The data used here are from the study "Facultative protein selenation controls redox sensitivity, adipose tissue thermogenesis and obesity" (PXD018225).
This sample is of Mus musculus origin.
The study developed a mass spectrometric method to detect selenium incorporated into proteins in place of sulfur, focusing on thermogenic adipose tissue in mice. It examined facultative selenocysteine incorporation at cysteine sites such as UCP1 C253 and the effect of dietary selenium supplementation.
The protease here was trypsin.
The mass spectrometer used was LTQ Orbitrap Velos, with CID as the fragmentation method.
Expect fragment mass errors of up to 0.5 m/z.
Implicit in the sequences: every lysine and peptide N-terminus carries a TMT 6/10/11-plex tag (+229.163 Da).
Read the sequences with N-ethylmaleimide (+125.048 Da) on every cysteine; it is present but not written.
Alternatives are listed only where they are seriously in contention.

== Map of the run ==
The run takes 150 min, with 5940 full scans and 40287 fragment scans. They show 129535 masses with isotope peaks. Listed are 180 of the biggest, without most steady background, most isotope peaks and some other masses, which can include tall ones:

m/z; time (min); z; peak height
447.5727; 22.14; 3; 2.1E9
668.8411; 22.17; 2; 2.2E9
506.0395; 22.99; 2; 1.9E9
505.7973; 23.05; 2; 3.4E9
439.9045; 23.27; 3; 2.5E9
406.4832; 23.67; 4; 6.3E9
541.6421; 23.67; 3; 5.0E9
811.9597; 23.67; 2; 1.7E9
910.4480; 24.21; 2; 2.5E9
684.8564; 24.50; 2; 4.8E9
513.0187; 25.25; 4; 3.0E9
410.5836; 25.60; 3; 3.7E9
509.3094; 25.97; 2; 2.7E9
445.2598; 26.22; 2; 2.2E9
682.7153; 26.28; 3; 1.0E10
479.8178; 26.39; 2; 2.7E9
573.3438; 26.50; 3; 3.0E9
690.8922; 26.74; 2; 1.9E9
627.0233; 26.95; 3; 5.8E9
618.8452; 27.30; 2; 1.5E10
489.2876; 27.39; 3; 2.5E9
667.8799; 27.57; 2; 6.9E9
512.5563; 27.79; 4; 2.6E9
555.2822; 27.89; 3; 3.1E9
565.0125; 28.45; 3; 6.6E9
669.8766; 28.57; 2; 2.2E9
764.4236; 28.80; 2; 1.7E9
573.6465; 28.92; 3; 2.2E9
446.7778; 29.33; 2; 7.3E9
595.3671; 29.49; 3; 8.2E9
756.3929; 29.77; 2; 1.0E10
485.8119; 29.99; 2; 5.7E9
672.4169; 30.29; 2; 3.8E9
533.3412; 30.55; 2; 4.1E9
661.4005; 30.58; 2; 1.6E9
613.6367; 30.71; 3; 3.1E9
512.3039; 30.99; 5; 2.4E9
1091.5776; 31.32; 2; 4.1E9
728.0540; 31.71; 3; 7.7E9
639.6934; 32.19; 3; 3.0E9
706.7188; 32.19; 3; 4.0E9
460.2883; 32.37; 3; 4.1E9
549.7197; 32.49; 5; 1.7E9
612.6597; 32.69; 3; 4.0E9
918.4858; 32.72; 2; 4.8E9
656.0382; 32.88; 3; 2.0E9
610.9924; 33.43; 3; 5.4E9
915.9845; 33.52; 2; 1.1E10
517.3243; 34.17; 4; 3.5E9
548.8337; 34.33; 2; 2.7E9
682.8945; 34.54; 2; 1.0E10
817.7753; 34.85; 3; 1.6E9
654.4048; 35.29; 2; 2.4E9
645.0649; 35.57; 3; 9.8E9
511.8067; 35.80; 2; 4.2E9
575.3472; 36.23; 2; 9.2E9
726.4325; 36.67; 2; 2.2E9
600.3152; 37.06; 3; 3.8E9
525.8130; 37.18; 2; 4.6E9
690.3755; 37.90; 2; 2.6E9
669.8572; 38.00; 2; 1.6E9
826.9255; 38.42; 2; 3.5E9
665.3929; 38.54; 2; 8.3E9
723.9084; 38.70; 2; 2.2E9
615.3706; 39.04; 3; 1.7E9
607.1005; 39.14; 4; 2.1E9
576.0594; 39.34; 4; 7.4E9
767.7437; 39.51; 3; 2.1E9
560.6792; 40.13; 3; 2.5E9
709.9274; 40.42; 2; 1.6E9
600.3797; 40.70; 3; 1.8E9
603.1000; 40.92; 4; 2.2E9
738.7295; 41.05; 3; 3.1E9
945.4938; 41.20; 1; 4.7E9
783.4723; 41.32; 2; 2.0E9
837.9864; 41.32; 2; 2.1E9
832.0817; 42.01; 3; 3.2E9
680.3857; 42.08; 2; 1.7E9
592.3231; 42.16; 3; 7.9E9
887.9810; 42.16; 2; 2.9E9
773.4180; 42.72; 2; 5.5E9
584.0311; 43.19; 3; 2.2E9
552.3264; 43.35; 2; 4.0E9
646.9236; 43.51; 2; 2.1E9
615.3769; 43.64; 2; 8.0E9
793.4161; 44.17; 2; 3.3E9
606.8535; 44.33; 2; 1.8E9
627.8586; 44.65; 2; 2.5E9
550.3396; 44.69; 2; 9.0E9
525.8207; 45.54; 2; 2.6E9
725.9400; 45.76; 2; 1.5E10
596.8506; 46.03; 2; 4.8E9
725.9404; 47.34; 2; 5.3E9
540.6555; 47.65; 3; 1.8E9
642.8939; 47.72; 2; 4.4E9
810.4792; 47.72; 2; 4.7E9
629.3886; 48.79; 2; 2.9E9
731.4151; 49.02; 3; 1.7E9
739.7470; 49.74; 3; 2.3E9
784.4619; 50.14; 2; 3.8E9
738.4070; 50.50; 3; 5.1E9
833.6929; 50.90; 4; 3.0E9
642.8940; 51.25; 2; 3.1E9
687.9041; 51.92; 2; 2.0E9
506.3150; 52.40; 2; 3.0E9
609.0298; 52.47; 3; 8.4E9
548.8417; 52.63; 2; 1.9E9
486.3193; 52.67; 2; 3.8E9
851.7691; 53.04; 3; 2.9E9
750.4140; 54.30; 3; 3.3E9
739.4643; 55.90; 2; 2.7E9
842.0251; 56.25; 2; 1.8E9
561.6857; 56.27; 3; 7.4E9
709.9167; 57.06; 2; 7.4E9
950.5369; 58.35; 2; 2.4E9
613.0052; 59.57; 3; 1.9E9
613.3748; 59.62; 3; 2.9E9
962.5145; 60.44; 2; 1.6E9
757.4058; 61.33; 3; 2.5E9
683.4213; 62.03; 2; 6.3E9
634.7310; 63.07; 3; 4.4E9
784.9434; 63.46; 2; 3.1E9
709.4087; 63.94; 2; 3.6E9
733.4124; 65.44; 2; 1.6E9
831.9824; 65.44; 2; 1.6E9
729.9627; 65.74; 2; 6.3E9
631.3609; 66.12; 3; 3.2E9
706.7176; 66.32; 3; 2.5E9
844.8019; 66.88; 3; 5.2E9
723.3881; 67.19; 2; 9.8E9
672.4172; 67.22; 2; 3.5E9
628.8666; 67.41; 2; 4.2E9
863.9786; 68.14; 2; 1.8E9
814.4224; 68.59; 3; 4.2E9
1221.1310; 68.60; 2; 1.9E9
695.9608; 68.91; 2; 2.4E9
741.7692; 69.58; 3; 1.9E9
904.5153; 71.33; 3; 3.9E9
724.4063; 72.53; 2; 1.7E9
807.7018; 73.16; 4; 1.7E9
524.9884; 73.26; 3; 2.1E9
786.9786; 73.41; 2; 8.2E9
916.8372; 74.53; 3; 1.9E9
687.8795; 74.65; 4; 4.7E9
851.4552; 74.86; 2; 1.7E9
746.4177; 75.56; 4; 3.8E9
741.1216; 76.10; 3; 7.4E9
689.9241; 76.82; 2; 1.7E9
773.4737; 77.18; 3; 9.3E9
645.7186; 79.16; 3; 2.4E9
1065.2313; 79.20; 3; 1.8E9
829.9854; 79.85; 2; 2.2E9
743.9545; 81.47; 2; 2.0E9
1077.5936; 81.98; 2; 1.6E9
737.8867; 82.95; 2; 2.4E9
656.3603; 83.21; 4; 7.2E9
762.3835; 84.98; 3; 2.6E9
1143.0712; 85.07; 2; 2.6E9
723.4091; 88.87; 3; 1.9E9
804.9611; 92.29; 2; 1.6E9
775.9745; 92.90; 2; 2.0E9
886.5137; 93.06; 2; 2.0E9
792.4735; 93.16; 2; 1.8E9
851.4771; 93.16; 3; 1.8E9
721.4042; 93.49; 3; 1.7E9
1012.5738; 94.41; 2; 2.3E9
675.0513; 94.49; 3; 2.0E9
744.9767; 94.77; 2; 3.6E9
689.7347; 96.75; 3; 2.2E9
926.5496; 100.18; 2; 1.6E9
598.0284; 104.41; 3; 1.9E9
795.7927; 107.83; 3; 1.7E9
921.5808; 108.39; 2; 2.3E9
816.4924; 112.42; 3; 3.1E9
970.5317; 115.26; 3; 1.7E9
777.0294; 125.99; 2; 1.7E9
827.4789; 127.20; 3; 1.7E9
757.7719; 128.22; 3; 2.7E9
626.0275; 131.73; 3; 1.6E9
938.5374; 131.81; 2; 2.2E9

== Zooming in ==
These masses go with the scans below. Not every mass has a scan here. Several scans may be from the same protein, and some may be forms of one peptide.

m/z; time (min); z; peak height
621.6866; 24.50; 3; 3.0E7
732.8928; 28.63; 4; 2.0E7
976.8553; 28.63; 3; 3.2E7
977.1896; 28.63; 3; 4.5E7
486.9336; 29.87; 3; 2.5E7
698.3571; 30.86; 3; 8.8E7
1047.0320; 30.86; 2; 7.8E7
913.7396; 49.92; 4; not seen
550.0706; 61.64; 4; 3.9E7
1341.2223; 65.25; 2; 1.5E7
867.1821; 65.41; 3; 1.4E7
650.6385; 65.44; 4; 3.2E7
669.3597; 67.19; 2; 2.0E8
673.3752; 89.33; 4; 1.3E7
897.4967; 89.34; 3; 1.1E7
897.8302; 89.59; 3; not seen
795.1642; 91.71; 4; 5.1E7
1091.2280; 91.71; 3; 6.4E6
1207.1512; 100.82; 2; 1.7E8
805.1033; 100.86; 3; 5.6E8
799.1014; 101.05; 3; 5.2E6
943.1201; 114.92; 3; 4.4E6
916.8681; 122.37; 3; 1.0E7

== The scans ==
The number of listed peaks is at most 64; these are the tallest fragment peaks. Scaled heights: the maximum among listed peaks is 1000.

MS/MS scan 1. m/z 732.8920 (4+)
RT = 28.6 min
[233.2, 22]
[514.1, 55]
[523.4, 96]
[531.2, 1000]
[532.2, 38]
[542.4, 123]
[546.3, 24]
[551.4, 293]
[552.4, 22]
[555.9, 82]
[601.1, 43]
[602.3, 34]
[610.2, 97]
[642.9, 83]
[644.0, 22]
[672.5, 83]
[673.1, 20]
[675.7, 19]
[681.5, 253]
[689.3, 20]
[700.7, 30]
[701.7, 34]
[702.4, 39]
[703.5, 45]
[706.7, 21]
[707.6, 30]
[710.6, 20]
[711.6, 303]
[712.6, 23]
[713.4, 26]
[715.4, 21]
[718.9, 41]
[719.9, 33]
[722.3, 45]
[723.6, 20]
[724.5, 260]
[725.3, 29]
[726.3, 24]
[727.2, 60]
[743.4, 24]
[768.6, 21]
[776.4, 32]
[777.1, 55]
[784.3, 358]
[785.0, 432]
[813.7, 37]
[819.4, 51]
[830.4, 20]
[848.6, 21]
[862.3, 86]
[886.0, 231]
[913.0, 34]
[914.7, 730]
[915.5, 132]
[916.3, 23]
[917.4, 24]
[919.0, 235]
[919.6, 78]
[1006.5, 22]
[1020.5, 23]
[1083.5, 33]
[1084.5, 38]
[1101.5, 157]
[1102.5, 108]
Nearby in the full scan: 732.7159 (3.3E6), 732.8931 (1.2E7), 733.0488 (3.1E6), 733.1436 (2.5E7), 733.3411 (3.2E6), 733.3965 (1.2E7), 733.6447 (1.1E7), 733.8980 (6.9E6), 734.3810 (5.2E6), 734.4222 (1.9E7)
Possible sequences:
1. TGKPEAQGGPWPYPSSQTQQAVR (prob. 90%)
Source protein: Disabled homolog 2 (Dab2, P98078)
Marked peaks:
[233.2, 22] n/a
[514.1, 55] n/a
[523.4, 96] n/a
[531.2, 1000] n/a
[532.2, 38] n/a
[542.4, 123] n/a
[546.3, 24] n/a
[551.4, 293] y10++
[552.4, 22] n/a
[555.9, 82] n/a
[601.1, 43] n/a
[602.3, 34] n/a
[610.2, 97] n/a
[642.9, 83] b9++
[644.0, 22] n/a
[672.5, 83] y12-H2O++
[673.1, 20] n/a
[675.7, 19] n/a
[681.5, 253] y12++
[689.3, 20] n/a
[700.7, 30] n/a
[701.7, 34] n/a
[702.4, 39] y6
[703.5, 45] n/a
[706.7, 21] n/a
[707.6, 30] n/a
[710.6, 20] n/a
[711.6, 303] n/a
[712.6, 23] n/a
[713.4, 26] n/a
[715.4, 21] n/a
[718.9, 41] n/a
[719.9, 33] n/a
[722.3, 45] n/a
[723.6, 20] n/a
[724.5, 260] n/a
[725.3, 29] n/a
[726.3, 24] n/a
[727.2, 60] n/a
[743.4, 24] n/a
[768.6, 21] n/a
[776.4, 32] n/a
[777.1, 55] n/a
[784.3, 358] b11++
[785.0, 432] n/a
[813.7, 37] n/a
[819.4, 51] n/a
[830.4, 20] y7
[848.6, 21] n/a
[862.3, 86] n/a
[886.0, 231] n/a
[913.0, 34] n/a
[914.7, 730] b13++
[915.5, 132] n/a
[916.3, 23] n/a
[917.4, 24] y8
[919.0, 235] n/a
[919.6, 78] n/a
[1006.5, 22] b15++
[1020.5, 23] n/a
[1083.5, 33] n/a
[1084.5, 38] n/a
[1101.5, 157] y10
[1102.5, 108] y10 M+1

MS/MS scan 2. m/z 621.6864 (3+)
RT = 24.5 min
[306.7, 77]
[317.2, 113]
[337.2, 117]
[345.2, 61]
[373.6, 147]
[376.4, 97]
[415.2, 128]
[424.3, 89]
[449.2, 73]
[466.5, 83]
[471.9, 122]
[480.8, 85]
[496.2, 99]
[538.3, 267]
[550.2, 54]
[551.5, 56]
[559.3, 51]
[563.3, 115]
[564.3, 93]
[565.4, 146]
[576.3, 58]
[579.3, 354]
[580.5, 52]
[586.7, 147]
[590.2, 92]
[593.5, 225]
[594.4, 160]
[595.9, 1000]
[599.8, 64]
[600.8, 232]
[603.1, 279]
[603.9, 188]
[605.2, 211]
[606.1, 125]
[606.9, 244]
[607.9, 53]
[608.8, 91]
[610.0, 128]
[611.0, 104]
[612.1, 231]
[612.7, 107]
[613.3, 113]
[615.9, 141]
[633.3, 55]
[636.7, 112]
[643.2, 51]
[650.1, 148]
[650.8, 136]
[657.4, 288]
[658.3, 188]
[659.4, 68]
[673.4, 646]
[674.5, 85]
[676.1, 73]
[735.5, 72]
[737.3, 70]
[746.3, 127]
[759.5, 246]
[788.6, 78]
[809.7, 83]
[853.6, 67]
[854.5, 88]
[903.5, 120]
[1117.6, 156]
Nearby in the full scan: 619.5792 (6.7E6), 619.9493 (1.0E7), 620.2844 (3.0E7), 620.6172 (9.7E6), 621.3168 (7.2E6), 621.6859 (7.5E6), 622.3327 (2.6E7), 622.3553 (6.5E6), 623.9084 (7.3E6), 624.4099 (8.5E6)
Possible sequences:
1. EHHITIDDPSLK (prob. 99%)
Source protein: Protein mono-ADP-ribosyltransferase PARP3 (Parp3, Q3ULW8)
Marked peaks:
[306.7, 77] n/a
[317.2, 113] b3++
[337.2, 117] y4++
[345.2, 61] n/a
[373.6, 147] b4++
[376.4, 97] y1
[415.2, 128] n/a
[424.3, 89] b5++
[449.2, 73] n/a
[466.5, 83] n/a
[471.9, 122] b6-H2O++
[480.8, 85] b6++
[496.2, 99] b2
[538.3, 267] b7++
[550.2, 54] y8-H2O++
[551.5, 56] n/a
[559.3, 51] n/a
[563.3, 115] n/a
[564.3, 93] n/a
[565.4, 146] n/a
[576.3, 58] y3
[579.3, 354] n/a
[580.5, 52] n/a
[586.7, 147] n/a
[590.2, 92] n/a
[593.5, 225] n/a
[594.4, 160] n/a
[595.9, 1000] b8++
[599.8, 64] n/a
[600.8, 232] n/a
[603.1, 279] n/a
[603.9, 188] n/a
[605.2, 211] a3
[606.1, 125] n/a
[606.9, 244] n/a
[607.9, 53] n/a
[608.8, 91] n/a
[610.0, 128] n/a
[611.0, 104] n/a
[612.1, 231] n/a
[612.7, 107] n/a
[613.3, 113] n/a
[615.9, 141] n/a
[633.3, 55] b3
[636.7, 112] n/a
[643.2, 51] n/a
[650.1, 148] n/a
[650.8, 136] n/a
[657.4, 288] n/a
[658.3, 188] n/a
[659.4, 68] n/a
[673.4, 646] y4
[674.5, 85] y4 M+1
[676.1, 73] n/a
[735.5, 72] b11-H2O++
[737.3, 70] n/a
[746.3, 127] b4
[759.5, 246] n/a
[788.6, 78] y5
[809.7, 83] n/a
[853.6, 67] n/a
[854.5, 88] n/a
[903.5, 120] y6
[1117.6, 156] y8

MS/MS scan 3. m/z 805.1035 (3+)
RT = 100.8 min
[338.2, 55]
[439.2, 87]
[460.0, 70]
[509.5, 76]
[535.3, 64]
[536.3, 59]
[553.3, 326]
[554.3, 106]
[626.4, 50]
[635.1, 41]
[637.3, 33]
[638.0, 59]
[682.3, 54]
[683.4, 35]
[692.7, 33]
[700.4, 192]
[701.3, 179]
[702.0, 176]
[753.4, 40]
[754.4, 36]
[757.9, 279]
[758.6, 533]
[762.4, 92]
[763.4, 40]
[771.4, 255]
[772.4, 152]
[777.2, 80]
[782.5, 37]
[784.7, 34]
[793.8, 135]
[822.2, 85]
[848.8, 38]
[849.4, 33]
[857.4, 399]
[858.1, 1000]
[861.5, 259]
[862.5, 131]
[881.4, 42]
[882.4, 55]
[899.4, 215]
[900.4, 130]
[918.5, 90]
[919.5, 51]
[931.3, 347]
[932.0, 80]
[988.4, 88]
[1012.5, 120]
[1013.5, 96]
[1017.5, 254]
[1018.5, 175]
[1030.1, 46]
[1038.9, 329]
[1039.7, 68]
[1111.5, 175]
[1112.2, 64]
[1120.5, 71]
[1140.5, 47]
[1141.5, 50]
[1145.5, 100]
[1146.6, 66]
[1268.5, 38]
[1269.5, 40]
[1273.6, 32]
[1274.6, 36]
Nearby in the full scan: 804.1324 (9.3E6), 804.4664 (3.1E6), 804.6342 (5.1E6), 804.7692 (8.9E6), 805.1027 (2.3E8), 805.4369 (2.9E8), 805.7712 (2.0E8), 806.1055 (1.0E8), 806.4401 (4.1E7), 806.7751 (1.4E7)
Possible sequences:
1. FANSLVGVQQQLQAFNTYR (prob. 99%)
Source protein: Spectrin beta chain, non-erythrocytic 1 (Sptbn1, Q62261)
Marked peaks:
[338.2, 55] y2
[439.2, 87] y3
[460.0, 70] n/a
[509.5, 76] n/a
[535.3, 64] y4-H2O
[536.3, 59] n/a
[553.3, 326] y4
[554.3, 106] y4 M+1
[626.4, 50] n/a
[635.1, 41] n/a
[637.3, 33] b10++
[638.0, 59] n/a
[682.3, 54] y5-H2O
[683.4, 35] n/a
[692.7, 33] n/a
[700.4, 192] y5
[701.3, 179] n/a
[702.0, 176] n/a
[753.4, 40] y6-H2O
[754.4, 36] n/a
[757.9, 279] b12++
[758.6, 533] n/a
[762.4, 92] b5
[763.4, 40] b5 M+1
[771.4, 255] y6
[772.4, 152] y6 M+1
[777.2, 80] y13++
[782.5, 37] n/a
[784.7, 34] n/a
[793.8, 135] n/a
[822.2, 85] b13++
[848.8, 38] n/a
[849.4, 33] n/a
[857.4, 399] b14++
[858.1, 1000] n/a
[861.5, 259] b6
[862.5, 131] b6 M+1
[881.4, 42] y7-H2O
[882.4, 55] y7-NH3
[899.4, 215] y7
[900.4, 130] y7 M+1
[918.5, 90] b7
[919.5, 51] b7 M+1
[931.3, 347] b15++
[932.0, 80] n/a
[988.4, 88] b16++
[1012.5, 120] y8
[1013.5, 96] y8 M+1
[1017.5, 254] b8
[1018.5, 175] b8 M+1
[1030.1, 46] n/a
[1038.9, 329] b17++
[1039.7, 68] n/a
[1111.5, 175] n/a
[1112.2, 64] n/a
[1120.5, 71] n/a
[1140.5, 47] y9
[1141.5, 50] n/a
[1145.5, 100] b9
[1146.6, 66] b9 M+1
[1268.5, 38] y10
[1269.5, 40] n/a
[1273.6, 32] b10
[1274.6, 36] n/a

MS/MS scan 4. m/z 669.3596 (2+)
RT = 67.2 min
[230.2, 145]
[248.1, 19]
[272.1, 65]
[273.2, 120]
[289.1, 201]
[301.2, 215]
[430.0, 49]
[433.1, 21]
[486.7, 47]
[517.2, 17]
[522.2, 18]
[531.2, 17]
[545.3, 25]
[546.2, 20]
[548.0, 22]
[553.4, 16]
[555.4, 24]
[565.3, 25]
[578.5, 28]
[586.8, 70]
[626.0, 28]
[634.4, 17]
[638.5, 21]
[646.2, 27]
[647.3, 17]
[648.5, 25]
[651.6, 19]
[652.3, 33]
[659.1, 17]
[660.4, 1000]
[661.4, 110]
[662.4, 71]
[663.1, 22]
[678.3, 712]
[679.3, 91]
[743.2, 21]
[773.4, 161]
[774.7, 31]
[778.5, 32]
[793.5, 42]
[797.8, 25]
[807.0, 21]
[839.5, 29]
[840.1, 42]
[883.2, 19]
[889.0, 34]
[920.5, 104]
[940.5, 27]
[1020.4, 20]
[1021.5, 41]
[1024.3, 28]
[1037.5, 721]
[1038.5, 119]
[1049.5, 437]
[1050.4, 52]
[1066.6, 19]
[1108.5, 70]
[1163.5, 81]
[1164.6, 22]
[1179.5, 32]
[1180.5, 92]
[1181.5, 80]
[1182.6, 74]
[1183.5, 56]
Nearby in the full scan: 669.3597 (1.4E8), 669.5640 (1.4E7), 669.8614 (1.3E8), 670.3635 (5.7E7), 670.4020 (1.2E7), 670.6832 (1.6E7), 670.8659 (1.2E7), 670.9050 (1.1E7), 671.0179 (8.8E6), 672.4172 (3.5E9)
Possible sequences:
1. APFDLFENR (prob. 99%)
Source protein: Heat shock protein HSP 90-alpha (Hsp90aa1, P07901)
Marked peaks:
[230.2, 145] n/a
[248.1, 19] n/a
[272.1, 65] y2-NH3
[273.2, 120] a1
[289.1, 201] y2
[301.2, 215] b1
[430.0, 49] n/a
[433.1, 21] n/a
[486.7, 47] n/a
[517.2, 17] n/a
[522.2, 18] n/a
[531.2, 17] n/a
[545.3, 25] b3
[546.2, 20] n/a
[548.0, 22] n/a
[553.4, 16] n/a
[555.4, 24] n/a
[565.3, 25] y4
[578.5, 28] n/a
[586.8, 70] n/a
[626.0, 28] n/a
[634.4, 17] n/a
[638.5, 21] n/a
[646.2, 27] n/a
[647.3, 17] n/a
[648.5, 25] n/a
[651.6, 19] n/a
[652.3, 33] n/a
[659.1, 17] n/a
[660.4, 1000] n/a
[661.4, 110] n/a
[662.4, 71] n/a
[663.1, 22] n/a
[678.3, 712] y5
[679.3, 91] y5 M+1
[743.2, 21] n/a
[773.4, 161] b5
[774.7, 31] n/a
[778.5, 32] n/a
[793.5, 42] y6
[797.8, 25] n/a
[807.0, 21] n/a
[839.5, 29] n/a
[840.1, 42] n/a
[883.2, 19] n/a
[889.0, 34] n/a
[920.5, 104] b6
[940.5, 27] y7
[1020.4, 20] n/a
[1021.5, 41] a7
[1024.3, 28] n/a
[1037.5, 721] y8
[1038.5, 119] y8 M+1
[1049.5, 437] b7
[1050.4, 52] b7 M+1
[1066.6, 19] n/a
[1108.5, 70] n/a
[1163.5, 81] b8
[1164.6, 22] b8 M+1
[1179.5, 32] n/a
[1180.5, 92] n/a
[1181.5, 80] n/a
[1182.6, 74] n/a
[1183.5, 56] n/a

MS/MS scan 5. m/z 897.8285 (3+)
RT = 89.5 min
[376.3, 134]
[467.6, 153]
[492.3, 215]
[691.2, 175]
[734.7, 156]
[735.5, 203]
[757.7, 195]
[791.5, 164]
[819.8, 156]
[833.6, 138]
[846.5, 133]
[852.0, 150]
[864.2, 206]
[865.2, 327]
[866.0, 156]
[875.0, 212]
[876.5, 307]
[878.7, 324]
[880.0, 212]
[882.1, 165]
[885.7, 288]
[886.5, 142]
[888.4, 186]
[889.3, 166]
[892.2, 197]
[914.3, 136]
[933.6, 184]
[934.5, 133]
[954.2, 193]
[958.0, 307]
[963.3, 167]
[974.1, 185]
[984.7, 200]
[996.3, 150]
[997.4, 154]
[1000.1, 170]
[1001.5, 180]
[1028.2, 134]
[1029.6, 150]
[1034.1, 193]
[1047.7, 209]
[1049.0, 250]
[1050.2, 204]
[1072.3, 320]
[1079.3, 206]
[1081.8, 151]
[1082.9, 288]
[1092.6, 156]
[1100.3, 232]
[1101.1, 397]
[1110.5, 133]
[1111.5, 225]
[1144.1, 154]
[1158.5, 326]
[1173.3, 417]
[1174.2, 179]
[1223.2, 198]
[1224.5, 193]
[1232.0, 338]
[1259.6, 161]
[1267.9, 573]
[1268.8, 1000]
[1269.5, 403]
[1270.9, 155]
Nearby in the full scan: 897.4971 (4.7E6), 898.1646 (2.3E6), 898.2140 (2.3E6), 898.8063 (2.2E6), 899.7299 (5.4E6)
Possible sequences:
1. FDGGEEVFLSGEFN(deam)SLKK (prob. 75%)
2. FDGGEEVFLSGEFNSLKK picked at isotope +1 (prob. 5%)
The extra dalton could be deamidation or an isotope peak.
Source protein: 2,4-dienoyl-CoA reductase [(3E)-enoyl-CoA-producing], mitochondrial (Decr1, Q9CQ62)
Marked peaks (first sequence):
[376.3, 134] y1
[467.6, 153] y4++
[492.3, 215] b2
[691.2, 175] n/a
[734.7, 156] n/a
[735.5, 203] b5
[757.7, 195] n/a
[791.5, 164] y10++
[819.8, 156] n/a
[833.6, 138] n/a
[846.5, 133] y3 or b6-H2O
[852.0, 150] n/a
[864.2, 206] n/a
[865.2, 327] y11++
[866.0, 156] n/a
[875.0, 212] n/a
[876.5, 307] n/a
[878.7, 324] n/a
[880.0, 212] b14++
[882.1, 165] n/a
[885.7, 288] n/a
[886.5, 142] n/a
[888.4, 186] n/a
[889.3, 166] n/a
[892.2, 197] precursor-H2O+++
[914.3, 136] n/a
[933.6, 184] y4
[934.5, 133] y4 M+1
[954.2, 193] n/a
[958.0, 307] n/a
[963.3, 167] b7
[974.1, 185] n/a
[984.7, 200] n/a
[996.3, 150] n/a
[997.4, 154] n/a
[1000.1, 170] n/a
[1001.5, 180] n/a
[1028.2, 134] n/a
[1029.6, 150] n/a
[1034.1, 193] n/a
[1047.7, 209] n/a
[1049.0, 250] n/a
[1050.2, 204] n/a
[1072.3, 320] y15++
[1079.3, 206] n/a
[1081.8, 151] n/a
[1082.9, 288] n/a
[1092.6, 156] b8-H2O
[1100.3, 232] n/a
[1101.1, 397] n/a
[1110.5, 133] b8
[1111.5, 225] n/a
[1144.1, 154] n/a
[1158.5, 326] y17++ or b17++
[1173.3, 417] n/a
[1174.2, 179] n/a
[1223.2, 198] n/a
[1224.5, 193] n/a
[1232.0, 338] n/a
[1259.6, 161] n/a
[1267.9, 573] n/a
[1268.8, 1000] n/a
[1269.5, 403] n/a
[1270.9, 155] n/a

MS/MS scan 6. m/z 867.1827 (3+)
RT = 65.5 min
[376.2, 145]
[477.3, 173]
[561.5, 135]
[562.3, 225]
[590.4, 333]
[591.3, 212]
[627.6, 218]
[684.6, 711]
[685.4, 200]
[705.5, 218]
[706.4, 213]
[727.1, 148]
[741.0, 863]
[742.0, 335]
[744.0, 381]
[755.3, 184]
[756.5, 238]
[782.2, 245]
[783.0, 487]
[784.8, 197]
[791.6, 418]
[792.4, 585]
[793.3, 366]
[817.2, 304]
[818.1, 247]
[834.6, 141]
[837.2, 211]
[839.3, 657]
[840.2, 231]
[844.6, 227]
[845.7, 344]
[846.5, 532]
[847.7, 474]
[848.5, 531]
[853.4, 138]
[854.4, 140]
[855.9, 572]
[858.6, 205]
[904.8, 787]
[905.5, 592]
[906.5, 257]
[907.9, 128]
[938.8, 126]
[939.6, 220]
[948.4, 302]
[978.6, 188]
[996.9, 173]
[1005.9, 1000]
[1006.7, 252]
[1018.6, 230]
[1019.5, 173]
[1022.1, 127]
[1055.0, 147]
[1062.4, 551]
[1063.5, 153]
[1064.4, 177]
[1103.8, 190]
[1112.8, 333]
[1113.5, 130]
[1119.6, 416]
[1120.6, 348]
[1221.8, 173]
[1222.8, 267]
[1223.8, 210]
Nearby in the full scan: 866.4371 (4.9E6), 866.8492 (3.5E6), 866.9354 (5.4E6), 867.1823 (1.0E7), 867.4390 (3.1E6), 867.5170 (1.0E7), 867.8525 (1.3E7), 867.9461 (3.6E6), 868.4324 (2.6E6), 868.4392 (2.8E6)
Possible sequences:
1. KNGGLGHMNITLLSDITK (prob. 99%)
Source protein: Thioredoxin-dependent peroxide reductase, mitochondrial (Prdx3, P20108)
Marked peaks:
[376.2, 145] y1
[477.3, 173] y2
[561.5, 135] n/a
[562.3, 225] n/a
[590.4, 333] y3
[591.3, 212] n/a
[627.6, 218] n/a
[684.6, 711] b9++
[685.4, 200] n/a
[705.5, 218] y4
[706.4, 213] n/a
[727.1, 148] n/a
[741.0, 863] b10++
[742.0, 335] n/a
[744.0, 381] n/a
[755.3, 184] n/a
[756.5, 238] n/a
[782.2, 245] n/a
[783.0, 487] n/a
[784.8, 197] n/a
[791.6, 418] b11++
[792.4, 585] y5
[793.3, 366] y5 M+1
[817.2, 304] n/a
[818.1, 247] n/a
[834.6, 141] n/a
[837.2, 211] n/a
[839.3, 657] n/a
[840.2, 231] n/a
[844.6, 227] n/a
[845.7, 344] n/a
[846.5, 532] n/a
[847.7, 474] n/a
[848.5, 531] n/a
[853.4, 138] n/a
[854.4, 140] n/a
[855.9, 572] n/a
[858.6, 205] n/a
[904.8, 787] b13++
[905.5, 592] n/a
[906.5, 257] n/a
[907.9, 128] n/a
[938.8, 126] n/a
[939.6, 220] n/a
[948.4, 302] b14++
[978.6, 188] n/a
[996.9, 173] n/a
[1005.9, 1000] b15++
[1006.7, 252] n/a
[1018.6, 230] y7
[1019.5, 173] y7 M+1
[1022.1, 127] n/a
[1055.0, 147] n/a
[1062.4, 551] b16++
[1063.5, 153] n/a
[1064.4, 177] n/a
[1103.8, 190] b17-H2O++
[1112.8, 333] b17++
[1113.5, 130] n/a
[1119.6, 416] y8
[1120.6, 348] y8 M+1
[1221.8, 173] n/a
[1222.8, 267] n/a
[1223.8, 210] n/a

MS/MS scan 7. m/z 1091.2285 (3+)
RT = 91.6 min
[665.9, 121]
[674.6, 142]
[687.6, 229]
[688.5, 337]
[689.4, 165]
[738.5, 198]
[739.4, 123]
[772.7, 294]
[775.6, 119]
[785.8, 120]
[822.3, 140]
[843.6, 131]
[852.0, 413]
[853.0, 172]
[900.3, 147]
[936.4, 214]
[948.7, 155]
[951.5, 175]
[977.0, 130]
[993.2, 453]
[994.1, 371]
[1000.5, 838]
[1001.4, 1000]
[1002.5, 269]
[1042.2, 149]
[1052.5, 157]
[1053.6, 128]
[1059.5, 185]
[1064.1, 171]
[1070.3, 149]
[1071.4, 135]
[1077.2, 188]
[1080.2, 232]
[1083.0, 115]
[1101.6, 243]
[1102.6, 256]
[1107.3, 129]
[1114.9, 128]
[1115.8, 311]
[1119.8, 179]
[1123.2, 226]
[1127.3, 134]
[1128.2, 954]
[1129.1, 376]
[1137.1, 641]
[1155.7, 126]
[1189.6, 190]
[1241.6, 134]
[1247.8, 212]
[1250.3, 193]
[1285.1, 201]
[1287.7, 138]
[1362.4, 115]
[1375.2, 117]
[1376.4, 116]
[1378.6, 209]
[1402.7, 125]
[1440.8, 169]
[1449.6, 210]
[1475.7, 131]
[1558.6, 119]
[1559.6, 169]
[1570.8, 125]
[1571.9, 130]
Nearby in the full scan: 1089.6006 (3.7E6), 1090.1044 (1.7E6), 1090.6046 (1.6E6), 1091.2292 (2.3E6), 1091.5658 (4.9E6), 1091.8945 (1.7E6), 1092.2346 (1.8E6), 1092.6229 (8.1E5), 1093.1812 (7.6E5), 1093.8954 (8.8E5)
Possible sequences:
1. AFQFVETHGEVCPANWTPESPTIK (prob. 99%)
Source protein: Thioredoxin-dependent peroxide reductase, mitochondrial (Prdx3, P20108)
Marked peaks:
[665.9, 121] n/a
[674.6, 142] n/a
[687.6, 229] y4
[688.5, 337] b10++
[689.4, 165] n/a
[738.5, 198] n/a
[739.4, 123] n/a
[772.7, 294] n/a
[775.6, 119] n/a
[785.8, 120] y12++
[822.3, 140] b5
[843.6, 131] n/a
[852.0, 413] b12++
[853.0, 172] n/a
[900.3, 147] b13++
[936.4, 214] n/a
[948.7, 155] n/a
[951.5, 175] b6
[977.0, 130] n/a
[993.2, 453] b15++
[994.1, 371] n/a
[1000.5, 838] y7
[1001.4, 1000] n/a
[1002.5, 269] n/a
[1042.2, 149] y16++
[1052.5, 157] b7
[1053.6, 128] b7 M+1
[1059.5, 185] n/a
[1064.1, 171] n/a
[1070.3, 149] n/a
[1071.4, 135] n/a
[1077.2, 188] n/a
[1080.2, 232] n/a
[1083.0, 115] n/a
[1101.6, 243] y8
[1102.6, 256] n/a
[1107.3, 129] n/a
[1114.9, 128] n/a
[1115.8, 311] n/a
[1119.8, 179] n/a
[1123.2, 226] n/a
[1127.3, 134] n/a
[1128.2, 954] n/a
[1129.1, 376] n/a
[1137.1, 641] n/a
[1155.7, 126] n/a
[1189.6, 190] b8
[1241.6, 134] n/a
[1247.8, 212] n/a
[1250.3, 193] n/a
[1285.1, 201] n/a
[1287.7, 138] y9
[1362.4, 115] n/a
[1375.2, 117] n/a
[1376.4, 116] n/a
[1378.6, 209] n/a
[1402.7, 125] n/a
[1440.8, 169] n/a
[1449.6, 210] n/a
[1475.7, 131] n/a
[1558.6, 119] n/a
[1559.6, 169] n/a
[1570.8, 125] n/a
[1571.9, 130] n/a

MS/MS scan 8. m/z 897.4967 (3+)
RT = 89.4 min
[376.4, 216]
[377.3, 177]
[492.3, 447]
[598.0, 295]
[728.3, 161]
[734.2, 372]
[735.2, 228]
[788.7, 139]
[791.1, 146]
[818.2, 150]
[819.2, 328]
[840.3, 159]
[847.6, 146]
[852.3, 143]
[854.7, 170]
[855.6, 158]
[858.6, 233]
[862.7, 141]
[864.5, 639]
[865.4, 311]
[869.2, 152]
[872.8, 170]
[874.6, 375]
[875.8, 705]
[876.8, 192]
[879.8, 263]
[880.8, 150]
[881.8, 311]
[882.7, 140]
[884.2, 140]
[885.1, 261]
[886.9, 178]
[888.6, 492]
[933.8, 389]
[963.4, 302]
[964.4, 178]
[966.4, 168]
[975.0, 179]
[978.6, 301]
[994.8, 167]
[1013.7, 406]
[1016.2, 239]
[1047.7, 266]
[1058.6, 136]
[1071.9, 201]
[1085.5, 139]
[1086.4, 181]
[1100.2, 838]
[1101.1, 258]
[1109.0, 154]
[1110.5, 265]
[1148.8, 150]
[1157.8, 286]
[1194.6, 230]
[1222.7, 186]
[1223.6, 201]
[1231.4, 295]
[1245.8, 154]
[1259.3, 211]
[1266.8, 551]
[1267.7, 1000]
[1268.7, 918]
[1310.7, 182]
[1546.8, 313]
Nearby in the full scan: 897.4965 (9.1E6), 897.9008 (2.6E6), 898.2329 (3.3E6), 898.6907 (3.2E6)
Possible sequences:
1. FDGGEEVFLSGEFNSLKK (prob. 99%)
Source protein: 2,4-dienoyl-CoA reductase [(3E)-enoyl-CoA-producing], mitochondrial (Decr1, Q9CQ62)
Marked peaks:
[376.4, 216] y1
[377.3, 177] n/a
[492.3, 447] b2
[598.0, 295] y6++
[728.3, 161] n/a
[734.2, 372] y9++ or y16+++
[735.2, 228] n/a
[788.7, 139] n/a
[791.1, 146] y10++
[818.2, 150] n/a
[819.2, 328] n/a
[840.3, 159] n/a
[847.6, 146] n/a
[852.3, 143] n/a
[854.7, 170] n/a
[855.6, 158] n/a
[858.6, 233] n/a
[862.7, 141] n/a
[864.5, 639] b6 or y11++
[865.4, 311] n/a
[869.2, 152] n/a
[872.8, 170] n/a
[874.6, 375] n/a
[875.8, 705] n/a
[876.8, 192] n/a
[879.8, 263] b14++
[880.8, 150] n/a
[881.8, 311] n/a
[882.7, 140] n/a
[884.2, 140] n/a
[885.1, 261] n/a
[886.9, 178] n/a
[888.6, 492] n/a
[933.8, 389] y4
[963.4, 302] b7
[964.4, 178] b7 M+1
[966.4, 168] n/a
[975.0, 179] n/a
[978.6, 301] y13++
[994.8, 167] n/a
[1013.7, 406] n/a
[1016.2, 239] n/a
[1047.7, 266] y5
[1058.6, 136] n/a
[1071.9, 201] y15++
[1085.5, 139] n/a
[1086.4, 181] n/a
[1100.2, 838] y16++
[1101.1, 258] n/a
[1109.0, 154] n/a
[1110.5, 265] b8
[1148.8, 150] n/a
[1157.8, 286] y17++
[1194.6, 230] y6
[1222.7, 186] n/a
[1223.6, 201] b9
[1231.4, 295] n/a
[1245.8, 154] n/a
[1259.3, 211] n/a
[1266.8, 551] n/a
[1267.7, 1000] n/a
[1268.7, 918] n/a
[1310.7, 182] b10
[1546.8, 313] n/a

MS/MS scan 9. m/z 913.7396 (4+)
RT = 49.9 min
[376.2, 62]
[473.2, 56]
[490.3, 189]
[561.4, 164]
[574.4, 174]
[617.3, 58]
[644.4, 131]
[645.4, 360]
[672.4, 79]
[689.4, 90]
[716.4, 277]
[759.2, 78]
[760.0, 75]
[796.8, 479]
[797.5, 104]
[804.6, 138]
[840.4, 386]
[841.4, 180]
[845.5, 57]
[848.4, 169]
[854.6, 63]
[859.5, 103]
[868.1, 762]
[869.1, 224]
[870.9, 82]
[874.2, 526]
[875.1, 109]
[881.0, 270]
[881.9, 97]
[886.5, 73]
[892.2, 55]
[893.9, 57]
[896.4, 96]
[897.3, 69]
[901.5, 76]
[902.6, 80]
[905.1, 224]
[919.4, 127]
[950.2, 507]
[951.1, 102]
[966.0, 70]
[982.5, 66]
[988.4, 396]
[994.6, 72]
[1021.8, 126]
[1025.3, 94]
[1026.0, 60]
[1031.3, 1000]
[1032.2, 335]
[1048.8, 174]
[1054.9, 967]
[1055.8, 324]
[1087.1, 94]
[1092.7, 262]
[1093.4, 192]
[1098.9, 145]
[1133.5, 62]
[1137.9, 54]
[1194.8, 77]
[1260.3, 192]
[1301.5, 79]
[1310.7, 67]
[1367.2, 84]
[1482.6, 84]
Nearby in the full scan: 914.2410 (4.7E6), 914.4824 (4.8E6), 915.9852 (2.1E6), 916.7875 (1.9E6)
Possible sequences:
1. KVEEANKAEEN(deam)GSEALMTLDDQANK (prob. 75%)
2. KVEEAN(deam)KAEENGSEALMTLDDQANK (prob. 10%)
Localization is not certain.
Source protein: Disabled homolog 2 (Dab2, P98078)
Marked peaks (first sequence):
[376.2, 62] y1
[473.2, 56] n/a
[490.3, 189] y2
[561.4, 164] y3
[574.4, 174] n/a
[617.3, 58] n/a
[644.4, 131] n/a
[645.4, 360] n/a
[672.4, 79] y4-NH3
[689.4, 90] y4
[716.4, 277] n/a
[759.2, 78] n/a
[760.0, 75] n/a
[796.8, 479] b16+++
[797.5, 104] b3-H2O
[804.6, 138] y5
[840.4, 386] b17+++
[841.4, 180] n/a
[845.5, 57] n/a
[848.4, 169] n/a
[854.6, 63] n/a
[859.5, 103] n/a
[868.1, 762] n/a
[869.1, 224] n/a
[870.9, 82] n/a
[874.2, 526] n/a
[875.1, 109] n/a
[881.0, 270] n/a
[881.9, 97] n/a
[886.5, 73] n/a
[892.2, 55] n/a
[893.9, 57] n/a
[896.4, 96] n/a
[897.3, 69] n/a
[901.5, 76] y6-H2O
[902.6, 80] y6-NH3
[905.1, 224] n/a
[919.4, 127] y6
[950.2, 507] b20+++
[951.1, 102] n/a
[966.0, 70] b11++
[982.5, 66] n/a
[988.4, 396] n/a
[994.6, 72] b12++
[1021.8, 126] n/a
[1025.3, 94] n/a
[1026.0, 60] n/a
[1031.3, 1000] b22+++
[1032.2, 335] n/a
[1048.8, 174] n/a
[1054.9, 967] b23+++
[1055.8, 324] n/a
[1087.1, 94] n/a
[1092.7, 262] n/a
[1093.4, 192] n/a
[1098.9, 145] n/a
[1133.5, 62] y8
[1137.9, 54] n/a
[1194.8, 77] b16++
[1260.3, 192] b17++
[1301.5, 79] n/a
[1310.7, 67] n/a
[1367.2, 84] b19++
[1482.6, 84] b21++

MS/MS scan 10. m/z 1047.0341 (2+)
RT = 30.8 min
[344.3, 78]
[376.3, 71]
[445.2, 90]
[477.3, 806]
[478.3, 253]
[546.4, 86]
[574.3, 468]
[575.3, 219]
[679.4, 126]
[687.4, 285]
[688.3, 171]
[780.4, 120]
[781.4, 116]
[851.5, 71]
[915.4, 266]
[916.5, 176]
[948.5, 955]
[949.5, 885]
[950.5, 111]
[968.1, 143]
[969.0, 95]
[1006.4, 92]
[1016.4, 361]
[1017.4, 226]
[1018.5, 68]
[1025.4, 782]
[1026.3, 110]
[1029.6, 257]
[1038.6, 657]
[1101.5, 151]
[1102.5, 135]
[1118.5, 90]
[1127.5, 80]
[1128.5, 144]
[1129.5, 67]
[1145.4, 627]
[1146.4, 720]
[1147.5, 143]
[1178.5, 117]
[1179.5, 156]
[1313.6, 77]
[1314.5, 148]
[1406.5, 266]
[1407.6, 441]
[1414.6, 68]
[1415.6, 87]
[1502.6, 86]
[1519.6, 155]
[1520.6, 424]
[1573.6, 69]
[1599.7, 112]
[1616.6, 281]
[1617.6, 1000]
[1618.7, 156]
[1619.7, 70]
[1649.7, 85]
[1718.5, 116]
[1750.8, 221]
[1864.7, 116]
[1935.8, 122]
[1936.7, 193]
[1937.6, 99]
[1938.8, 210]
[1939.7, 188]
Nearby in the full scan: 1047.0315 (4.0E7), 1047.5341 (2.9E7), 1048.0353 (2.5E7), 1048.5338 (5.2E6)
Possible sequences:
1. NTELCETPATSDTK (prob. 98%)
Source protein: UBX domain-containing protein 4 (Ubxn4, A0A0R4J078)
Marked peaks:
[344.3, 78] b1
[376.3, 71] y1
[445.2, 90] b2
[477.3, 806] y2
[478.3, 253] y2 M+1
[546.4, 86] a3
[574.3, 468] b3
[575.3, 219] n/a
[679.4, 126] y4
[687.4, 285] b4
[688.3, 171] n/a
[780.4, 120] y5
[781.4, 116] n/a
[851.5, 71] y6
[915.4, 266] b5
[916.5, 176] b5 M+1
[948.5, 955] y7
[949.5, 885] n/a
[950.5, 111] n/a
[968.1, 143] n/a
[969.0, 95] n/a
[1006.4, 92] n/a
[1016.4, 361] a6
[1017.4, 226] n/a
[1018.5, 68] n/a
[1025.4, 782] n/a
[1026.3, 110] n/a
[1029.6, 257] n/a
[1038.6, 657] n/a
[1101.5, 151] n/a
[1102.5, 135] n/a
[1118.5, 90] n/a
[1127.5, 80] b7-H2O
[1128.5, 144] b7-NH3
[1129.5, 67] b7-NH3 M+1
[1145.4, 627] b7
[1146.4, 720] n/a
[1147.5, 143] n/a
[1178.5, 117] y9
[1179.5, 156] n/a
[1313.6, 77] b9
[1314.5, 148] n/a
[1406.5, 266] y10
[1407.6, 441] n/a
[1414.6, 68] b10
[1415.6, 87] n/a
[1502.6, 86] y11-NH3
[1519.6, 155] y11
[1520.6, 424] n/a
[1573.6, 69] n/a
[1599.7, 112] b12-NH3
[1616.6, 281] b12
[1617.6, 1000] n/a
[1618.7, 156] n/a
[1619.7, 70] n/a
[1649.7, 85] n/a
[1718.5, 116] n/a
[1750.8, 221] n/a
[1864.7, 116] n/a
[1935.8, 122] n/a
[1936.7, 193] n/a
[1937.6, 99] n/a
[1938.8, 210] n/a
[1939.7, 188] n/a

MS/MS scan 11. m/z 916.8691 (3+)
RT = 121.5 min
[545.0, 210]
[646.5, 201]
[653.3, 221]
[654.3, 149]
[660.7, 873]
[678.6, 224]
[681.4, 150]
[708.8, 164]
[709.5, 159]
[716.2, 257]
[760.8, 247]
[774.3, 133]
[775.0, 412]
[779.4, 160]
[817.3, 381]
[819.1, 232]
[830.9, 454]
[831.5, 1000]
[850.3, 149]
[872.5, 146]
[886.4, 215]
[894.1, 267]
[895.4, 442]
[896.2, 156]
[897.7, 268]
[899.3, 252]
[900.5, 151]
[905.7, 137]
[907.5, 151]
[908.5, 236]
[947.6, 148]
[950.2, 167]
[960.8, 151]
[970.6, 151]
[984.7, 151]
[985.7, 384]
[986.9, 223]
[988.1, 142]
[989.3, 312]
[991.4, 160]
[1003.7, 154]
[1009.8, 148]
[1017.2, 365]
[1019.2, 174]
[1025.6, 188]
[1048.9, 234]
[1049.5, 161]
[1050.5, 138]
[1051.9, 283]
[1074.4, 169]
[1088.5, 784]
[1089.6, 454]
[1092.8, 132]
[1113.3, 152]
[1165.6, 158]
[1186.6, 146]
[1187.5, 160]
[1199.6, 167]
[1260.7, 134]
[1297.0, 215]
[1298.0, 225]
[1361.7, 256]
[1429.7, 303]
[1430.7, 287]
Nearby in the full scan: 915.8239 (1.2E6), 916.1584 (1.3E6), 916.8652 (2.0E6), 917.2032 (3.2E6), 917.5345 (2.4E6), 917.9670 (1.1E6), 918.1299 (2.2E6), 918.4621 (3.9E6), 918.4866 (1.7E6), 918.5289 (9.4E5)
Possible sequences:
1. FFQ(deam)PVLKPMLPPDAFQGK (prob. 95%)
Source protein: 2,4-dienoyl-CoA reductase [(3E)-enoyl-CoA-producing], mitochondrial (Decr1, Q9CQ62)
Marked peaks:
[545.0, 210] n/a
[646.5, 201] n/a
[653.3, 221] b3
[654.3, 149] n/a
[660.7, 873] b7++
[678.6, 224] n/a
[681.4, 150] n/a
[708.8, 164] n/a
[709.5, 159] n/a
[716.2, 257] n/a
[760.8, 247] n/a
[774.3, 133] b9++
[775.0, 412] n/a
[779.4, 160] y5
[817.3, 381] n/a
[819.1, 232] n/a
[830.9, 454] b10++
[831.5, 1000] n/a
[850.3, 149] n/a
[872.5, 146] n/a
[886.4, 215] n/a
[894.1, 267] y12++
[895.4, 442] n/a
[896.2, 156] n/a
[897.7, 268] n/a
[899.3, 252] n/a
[900.5, 151] n/a
[905.7, 137] n/a
[907.5, 151] n/a
[908.5, 236] n/a
[947.6, 148] n/a
[950.2, 167] n/a
[960.8, 151] n/a
[970.6, 151] n/a
[984.7, 151] n/a
[985.7, 384] b13++
[986.9, 223] n/a
[988.1, 142] n/a
[989.3, 312] n/a
[991.4, 160] y7
[1003.7, 154] n/a
[1009.8, 148] n/a
[1017.2, 365] n/a
[1019.2, 174] n/a
[1025.6, 188] n/a
[1048.9, 234] y15++
[1049.5, 161] n/a
[1050.5, 138] n/a
[1051.9, 283] n/a
[1074.4, 169] n/a
[1088.5, 784] y8
[1089.6, 454] y8 M+1
[1092.8, 132] n/a
[1113.3, 152] y16++
[1165.6, 158] n/a
[1186.6, 146] y17++
[1187.5, 160] b17++
[1199.6, 167] n/a
[1260.7, 134] n/a
[1297.0, 215] n/a
[1298.0, 225] n/a
[1361.7, 256] n/a
[1429.7, 303] y11
[1430.7, 287] y11 M+1

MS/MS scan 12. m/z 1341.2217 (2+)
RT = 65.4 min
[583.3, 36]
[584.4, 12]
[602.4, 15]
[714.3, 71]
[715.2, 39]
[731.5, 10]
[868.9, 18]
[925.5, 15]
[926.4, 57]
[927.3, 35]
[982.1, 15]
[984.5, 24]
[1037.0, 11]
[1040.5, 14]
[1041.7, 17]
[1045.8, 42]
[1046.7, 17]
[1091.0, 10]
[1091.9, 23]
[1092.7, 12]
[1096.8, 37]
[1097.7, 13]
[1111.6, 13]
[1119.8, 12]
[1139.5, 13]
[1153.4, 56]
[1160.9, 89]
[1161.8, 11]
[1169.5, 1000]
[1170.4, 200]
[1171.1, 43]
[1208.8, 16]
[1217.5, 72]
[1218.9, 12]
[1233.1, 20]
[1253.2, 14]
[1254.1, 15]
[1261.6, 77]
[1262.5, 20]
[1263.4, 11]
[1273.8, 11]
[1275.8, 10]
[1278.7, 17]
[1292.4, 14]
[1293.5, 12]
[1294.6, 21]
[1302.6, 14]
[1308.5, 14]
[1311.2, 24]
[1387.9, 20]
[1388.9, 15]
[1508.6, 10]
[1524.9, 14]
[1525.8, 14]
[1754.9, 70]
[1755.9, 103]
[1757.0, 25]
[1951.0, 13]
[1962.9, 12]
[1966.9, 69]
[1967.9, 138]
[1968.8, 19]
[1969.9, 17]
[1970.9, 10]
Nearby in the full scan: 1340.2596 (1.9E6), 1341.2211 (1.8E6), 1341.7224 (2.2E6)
Possible sequences:
1. CDVRDPDMVHNTVLELIK picked at isotope +1 (prob. 60%)
Source protein: 2,4-dienoyl-CoA reductase [(3E)-enoyl-CoA-producing], mitochondrial (Decr1, Q9CQ62), if the peptide is right
Marked peaks:
[583.3, 36] n/a
[584.4, 12] n/a
[602.4, 15] n/a
[714.3, 71] y4-NH3
[715.2, 39] y4-NH3 M+1
[731.5, 10] n/a
[868.9, 18] n/a
[925.5, 15] n/a
[926.4, 57] b5-NH3
[927.3, 35] b5-NH3 M+1
[982.1, 15] n/a
[984.5, 24] n/a
[1037.0, 11] n/a
[1040.5, 14] n/a
[1041.7, 17] n/a
[1045.8, 42] y16-H2O++
[1046.7, 17] n/a
[1091.0, 10] n/a
[1091.9, 23] n/a
[1092.7, 12] n/a
[1096.8, 37] b16++
[1097.7, 13] n/a
[1111.6, 13] n/a
[1119.8, 12] n/a
[1139.5, 13] n/a
[1153.4, 56] n/a
[1160.9, 89] n/a
[1161.8, 11] n/a
[1169.5, 1000] n/a
[1170.4, 200] n/a
[1171.1, 43] n/a
[1208.8, 16] n/a
[1217.5, 72] n/a
[1218.9, 12] n/a
[1233.1, 20] n/a
[1253.2, 14] n/a
[1254.1, 15] n/a
[1261.6, 77] n/a
[1262.5, 20] n/a
[1263.4, 11] n/a
[1273.8, 11] n/a
[1275.8, 10] n/a
[1278.7, 17] n/a
[1292.4, 14] n/a
[1293.5, 12] n/a
[1294.6, 21] n/a
[1302.6, 14] n/a
[1308.5, 14] n/a
[1311.2, 24] n/a
[1387.9, 20] n/a
[1388.9, 15] n/a
[1508.6, 10] n/a
[1524.9, 14] n/a
[1525.8, 14] n/a
[1754.9, 70] n/a
[1755.9, 103] n/a
[1757.0, 25] n/a
[1951.0, 13] n/a
[1962.9, 12] n/a
[1966.9, 69] n/a
[1967.9, 138] n/a
[1968.8, 19] n/a
[1969.9, 17] n/a
[1970.9, 10] n/a

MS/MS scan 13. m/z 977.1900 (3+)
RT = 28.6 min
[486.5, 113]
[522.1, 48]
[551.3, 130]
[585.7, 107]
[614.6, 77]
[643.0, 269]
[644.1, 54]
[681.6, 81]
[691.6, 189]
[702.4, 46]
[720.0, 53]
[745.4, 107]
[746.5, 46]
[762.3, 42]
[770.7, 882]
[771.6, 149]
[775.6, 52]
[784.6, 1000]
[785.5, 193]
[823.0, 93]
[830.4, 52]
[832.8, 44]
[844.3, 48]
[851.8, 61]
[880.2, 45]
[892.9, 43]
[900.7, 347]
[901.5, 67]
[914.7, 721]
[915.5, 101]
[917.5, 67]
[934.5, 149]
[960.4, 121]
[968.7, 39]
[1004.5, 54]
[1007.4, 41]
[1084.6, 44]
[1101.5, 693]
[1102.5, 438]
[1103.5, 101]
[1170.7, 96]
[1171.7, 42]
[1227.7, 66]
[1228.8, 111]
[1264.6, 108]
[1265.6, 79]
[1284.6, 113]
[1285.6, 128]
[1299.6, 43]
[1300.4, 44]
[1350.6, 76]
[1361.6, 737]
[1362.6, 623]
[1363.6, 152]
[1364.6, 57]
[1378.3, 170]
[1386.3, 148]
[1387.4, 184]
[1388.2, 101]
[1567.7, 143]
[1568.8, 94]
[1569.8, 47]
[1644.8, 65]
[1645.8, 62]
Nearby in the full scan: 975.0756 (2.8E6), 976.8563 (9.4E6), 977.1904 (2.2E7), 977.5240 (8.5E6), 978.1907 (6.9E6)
Possible sequences:
1. TGKPEAQGGPWPYPSSQTQQAVR picked at isotope +1 (prob. 99%)
Source protein: Disabled homolog 2 (Dab2, P98078)
Marked peaks:
[486.5, 113] b5++
[522.1, 48] n/a
[551.3, 130] y10++
[585.7, 107] b7++
[614.6, 77] n/a
[643.0, 269] b9++
[644.1, 54] n/a
[681.6, 81] y12++
[691.6, 189] b10++
[702.4, 46] y6
[720.0, 53] n/a
[745.4, 107] b3
[746.5, 46] b3 M+1
[762.3, 42] n/a
[770.7, 882] n/a
[771.6, 149] n/a
[775.6, 52] n/a
[784.6, 1000] b11++
[785.5, 193] n/a
[823.0, 93] y14++
[830.4, 52] y7
[832.8, 44] b12++
[844.3, 48] n/a
[851.8, 61] n/a
[880.2, 45] n/a
[892.9, 43] n/a
[900.7, 347] n/a
[901.5, 67] n/a
[914.7, 721] b13++
[915.5, 101] n/a
[917.5, 67] y8
[934.5, 149] n/a
[960.4, 121] n/a
[968.7, 39] n/a
[1004.5, 54] y9
[1007.4, 41] n/a
[1084.6, 44] n/a
[1101.5, 693] y10
[1102.5, 438] y10 M+1
[1103.5, 101] n/a
[1170.7, 96] b7
[1171.7, 42] b7 M+1
[1227.7, 66] b8
[1228.8, 111] b19++
[1264.6, 108] y11
[1265.6, 79] y11 M+1
[1284.6, 113] b9
[1285.6, 128] n/a
[1299.6, 43] y22++
[1300.4, 44] n/a
[1350.6, 76] n/a
[1361.6, 737] y12
[1362.6, 623] y12 M+1
[1363.6, 152] n/a
[1364.6, 57] n/a
[1378.3, 170] n/a
[1386.3, 148] n/a
[1387.4, 184] n/a
[1388.2, 101] n/a
[1567.7, 143] b11
[1568.8, 94] b11 M+1
[1569.8, 47] n/a
[1644.8, 65] y14
[1645.8, 62] y14 M+1

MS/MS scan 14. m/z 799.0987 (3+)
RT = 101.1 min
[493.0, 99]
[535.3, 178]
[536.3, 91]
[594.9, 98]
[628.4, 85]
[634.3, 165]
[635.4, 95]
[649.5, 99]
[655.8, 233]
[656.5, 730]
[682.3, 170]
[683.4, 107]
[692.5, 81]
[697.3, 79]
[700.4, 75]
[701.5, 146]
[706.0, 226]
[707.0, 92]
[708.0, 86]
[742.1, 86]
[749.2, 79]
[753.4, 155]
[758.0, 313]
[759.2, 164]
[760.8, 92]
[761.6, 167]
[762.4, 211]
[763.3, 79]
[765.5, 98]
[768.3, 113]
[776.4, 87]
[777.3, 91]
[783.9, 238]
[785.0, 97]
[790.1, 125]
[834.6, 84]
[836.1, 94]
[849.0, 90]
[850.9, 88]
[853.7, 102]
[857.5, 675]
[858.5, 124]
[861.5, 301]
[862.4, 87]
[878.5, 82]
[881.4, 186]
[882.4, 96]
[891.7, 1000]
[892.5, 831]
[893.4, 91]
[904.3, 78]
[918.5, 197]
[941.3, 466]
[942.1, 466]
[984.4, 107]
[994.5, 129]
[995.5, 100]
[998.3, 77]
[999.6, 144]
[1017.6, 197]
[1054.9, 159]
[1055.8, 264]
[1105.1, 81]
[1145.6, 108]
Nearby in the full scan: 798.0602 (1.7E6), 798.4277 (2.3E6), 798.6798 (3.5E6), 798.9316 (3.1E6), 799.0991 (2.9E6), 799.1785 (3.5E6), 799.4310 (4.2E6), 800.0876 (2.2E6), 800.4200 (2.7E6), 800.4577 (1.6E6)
Relative to scan 3, the neutral mass is about 18.01 Da lighter. Recurring here: that scan's b5, b6, b7, b8, b9, b12++ and b14++. Moved by the same mass: that scan's y4 to 535.3, y5 to 682.3, y6 to 753.4, y7 to 881.4, y8 to 994.5.
Possible sequences:
1. FANSLVGVQQQLQAFNT(-h2o)YR (prob. 85%)
Source protein: Spectrin beta chain, non-erythrocytic 1 (Sptbn1, Q62261)
Marked peaks:
[493.0, 99] n/a
[535.3, 178] y4
[536.3, 91] n/a
[594.9, 98] n/a
[628.4, 85] n/a
[634.3, 165] n/a
[635.4, 95] n/a
[649.5, 99] n/a
[655.8, 233] n/a
[656.5, 730] n/a
[682.3, 170] y5
[683.4, 107] n/a
[692.5, 81] n/a
[697.3, 79] n/a
[700.4, 75] n/a
[701.5, 146] b11++
[706.0, 226] n/a
[707.0, 92] n/a
[708.0, 86] n/a
[742.1, 86] n/a
[749.2, 79] b12-H2O++
[753.4, 155] y6
[758.0, 313] b12++
[759.2, 164] n/a
[760.8, 92] n/a
[761.6, 167] n/a
[762.4, 211] b5
[763.3, 79] b5 M+1
[765.5, 98] n/a
[768.3, 113] n/a
[776.4, 87] n/a
[777.3, 91] n/a
[783.9, 238] n/a
[785.0, 97] n/a
[790.1, 125] n/a
[834.6, 84] n/a
[836.1, 94] n/a
[849.0, 90] n/a
[850.9, 88] n/a
[853.7, 102] n/a
[857.5, 675] b14++
[858.5, 124] n/a
[861.5, 301] b6
[862.4, 87] b6 M+1
[878.5, 82] n/a
[881.4, 186] y7
[882.4, 96] y7 M+1
[891.7, 1000] n/a
[892.5, 831] n/a
[893.4, 91] n/a
[904.3, 78] n/a
[918.5, 197] b7
[941.3, 466] n/a
[942.1, 466] n/a
[984.4, 107] n/a
[994.5, 129] y8
[995.5, 100] y8 M+1
[998.3, 77] n/a
[999.6, 144] n/a
[1017.6, 197] b8
[1054.9, 159] n/a
[1055.8, 264] n/a
[1105.1, 81] n/a
[1145.6, 108] b9

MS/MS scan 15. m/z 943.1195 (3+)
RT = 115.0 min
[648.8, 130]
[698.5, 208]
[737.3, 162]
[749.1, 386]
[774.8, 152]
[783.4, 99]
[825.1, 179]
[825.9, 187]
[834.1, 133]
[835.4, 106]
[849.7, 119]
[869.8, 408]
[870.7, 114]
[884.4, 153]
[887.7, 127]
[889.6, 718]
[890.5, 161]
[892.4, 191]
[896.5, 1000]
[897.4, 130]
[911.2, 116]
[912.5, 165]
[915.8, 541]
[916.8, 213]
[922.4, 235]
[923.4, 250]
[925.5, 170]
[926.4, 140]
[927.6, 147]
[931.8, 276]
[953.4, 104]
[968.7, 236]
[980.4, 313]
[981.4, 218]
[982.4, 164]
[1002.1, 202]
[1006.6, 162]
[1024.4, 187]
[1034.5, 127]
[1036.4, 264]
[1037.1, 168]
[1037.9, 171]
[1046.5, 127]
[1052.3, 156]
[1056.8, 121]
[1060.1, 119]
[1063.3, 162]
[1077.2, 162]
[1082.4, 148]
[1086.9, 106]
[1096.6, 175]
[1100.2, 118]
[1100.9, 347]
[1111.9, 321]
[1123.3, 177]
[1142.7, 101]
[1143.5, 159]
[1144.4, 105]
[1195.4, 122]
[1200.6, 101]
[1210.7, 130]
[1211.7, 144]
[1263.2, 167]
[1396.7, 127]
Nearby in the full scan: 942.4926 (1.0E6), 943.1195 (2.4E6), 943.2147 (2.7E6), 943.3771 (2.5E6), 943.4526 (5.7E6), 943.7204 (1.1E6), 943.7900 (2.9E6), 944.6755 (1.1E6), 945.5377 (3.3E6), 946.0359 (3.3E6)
Possible sequences:
1. LVTSPCCIVTSTYGWTANM(ox)ER (prob. 90%)
Source protein: Heat shock protein HSP 90-alpha (Hsp90aa1, P07901)
Marked peaks:
[648.8, 130] n/a
[698.5, 208] n/a
[737.3, 162] y6
[749.1, 386] b10++
[774.8, 152] n/a
[783.4, 99] n/a
[825.1, 179] n/a
[825.9, 187] n/a
[834.1, 133] n/a
[835.4, 106] n/a
[849.7, 119] n/a
[869.8, 408] n/a
[870.7, 114] n/a
[884.4, 153] n/a
[887.7, 127] n/a
[889.6, 718] n/a
[890.5, 161] n/a
[892.4, 191] n/a
[896.5, 1000] n/a
[897.4, 130] n/a
[911.2, 116] n/a
[912.5, 165] n/a
[915.8, 541] b13-H2O++
[916.8, 213] n/a
[922.4, 235] n/a
[923.4, 250] y7
[925.5, 170] n/a
[926.4, 140] n/a
[927.6, 147] n/a
[931.8, 276] n/a
[953.4, 104] n/a
[968.7, 236] n/a
[980.4, 313] y8
[981.4, 218] y8 M+1
[982.4, 164] n/a
[1002.1, 202] n/a
[1006.6, 162] n/a
[1024.4, 187] n/a
[1034.5, 127] n/a
[1036.4, 264] n/a
[1037.1, 168] n/a
[1037.9, 171] n/a
[1046.5, 127] n/a
[1052.3, 156] n/a
[1056.8, 121] n/a
[1060.1, 119] n/a
[1063.3, 162] n/a
[1077.2, 162] n/a
[1082.4, 148] n/a
[1086.9, 106] n/a
[1096.6, 175] b16++
[1100.2, 118] n/a
[1100.9, 347] n/a
[1111.9, 321] n/a
[1123.3, 177] n/a
[1142.7, 101] n/a
[1143.5, 159] y9
[1144.4, 105] y9 M+1
[1195.4, 122] n/a
[1200.6, 101] n/a
[1210.7, 130] n/a
[1211.7, 144] n/a
[1263.2, 167] n/a
[1396.7, 127] n/a

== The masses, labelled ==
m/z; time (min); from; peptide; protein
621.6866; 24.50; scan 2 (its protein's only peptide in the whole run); EHHITIDDPSLK; Parp3 (rests on one peptide)
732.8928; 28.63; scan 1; TGKPEAQGGPWPYPSSQTQQAVR; Dab2
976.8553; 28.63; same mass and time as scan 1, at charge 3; TGKPEAQGGPWPYPSSQTQQAVR; Dab2
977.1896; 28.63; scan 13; TGKPEAQGGPWPYPSSQTQQAVR picked at isotope +1; Dab2
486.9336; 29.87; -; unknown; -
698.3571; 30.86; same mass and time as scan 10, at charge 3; NTELCETPATSDTK; Ubxn4
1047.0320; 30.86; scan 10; NTELCETPATSDTK; Ubxn4
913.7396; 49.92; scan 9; KVEEANKAEEN(deam)GSEALMTLDDQANK (site uncertain); Dab2
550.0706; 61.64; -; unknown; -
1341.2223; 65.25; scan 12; CDVRDPDMVHNTVLELIK picked at isotope +1 (uncertain); Decr1, if the peptide is right
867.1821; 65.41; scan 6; KNGGLGHMNITLLSDITK; Prdx3
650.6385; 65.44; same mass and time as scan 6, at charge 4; KNGGLGHMNITLLSDITK; Prdx3
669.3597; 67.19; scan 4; APFDLFENR; Hsp90aa1
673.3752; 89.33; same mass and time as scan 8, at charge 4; FDGGEEVFLSGEFNSLKK; Decr1
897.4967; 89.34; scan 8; FDGGEEVFLSGEFNSLKK; Decr1
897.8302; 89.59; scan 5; FDGGEEVFLSGEFN(deam)SLKK (uncertain); Decr1
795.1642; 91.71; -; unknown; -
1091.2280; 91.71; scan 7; AFQFVETHGEVCPANWTPESPTIK; Prdx3
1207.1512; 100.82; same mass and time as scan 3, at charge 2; FANSLVGVQQQLQAFNTYR; Sptbn1
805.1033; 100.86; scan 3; FANSLVGVQQQLQAFNTYR; Sptbn1
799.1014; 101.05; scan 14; FANSLVGVQQQLQAFNT(-h2o)YR; Sptbn1
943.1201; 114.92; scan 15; LVTSPCCIVTSTYGWTANM(ox)ER; Hsp90aa1
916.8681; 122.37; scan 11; FFQ(deam)PVLKPMLPPDAFQGK; Decr1

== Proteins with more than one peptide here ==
- Scans 1, 9 and 13: 2 peptides of Disabled homolog 2 (Dab2, P98078). These scans cover residues 181-205 and 354-376 of its 766 residues.
- Scans 4 and 15: 2 peptides of Heat shock protein HSP 90-alpha (Hsp90aa1, P07901). These scans cover residues 348-356 and 593-613 of its 733 residues.
- Scans 5, 8 and 11: 2 peptides of 2,4-dienoyl-CoA reductase [(3E)-enoyl-CoA-producing], mitochondrial (Decr1, Q9CQ62). These scans cover residues 43-60 and 299-316 of its 335 residues. Scan 12 may belong here too.
- Scans 6 and 7: 2 peptides of Thioredoxin-dependent peroxide reductase, mitochondrial (Prdx3, P20108). These scans cover residues 150-167 and 219-242 of its 257 residues.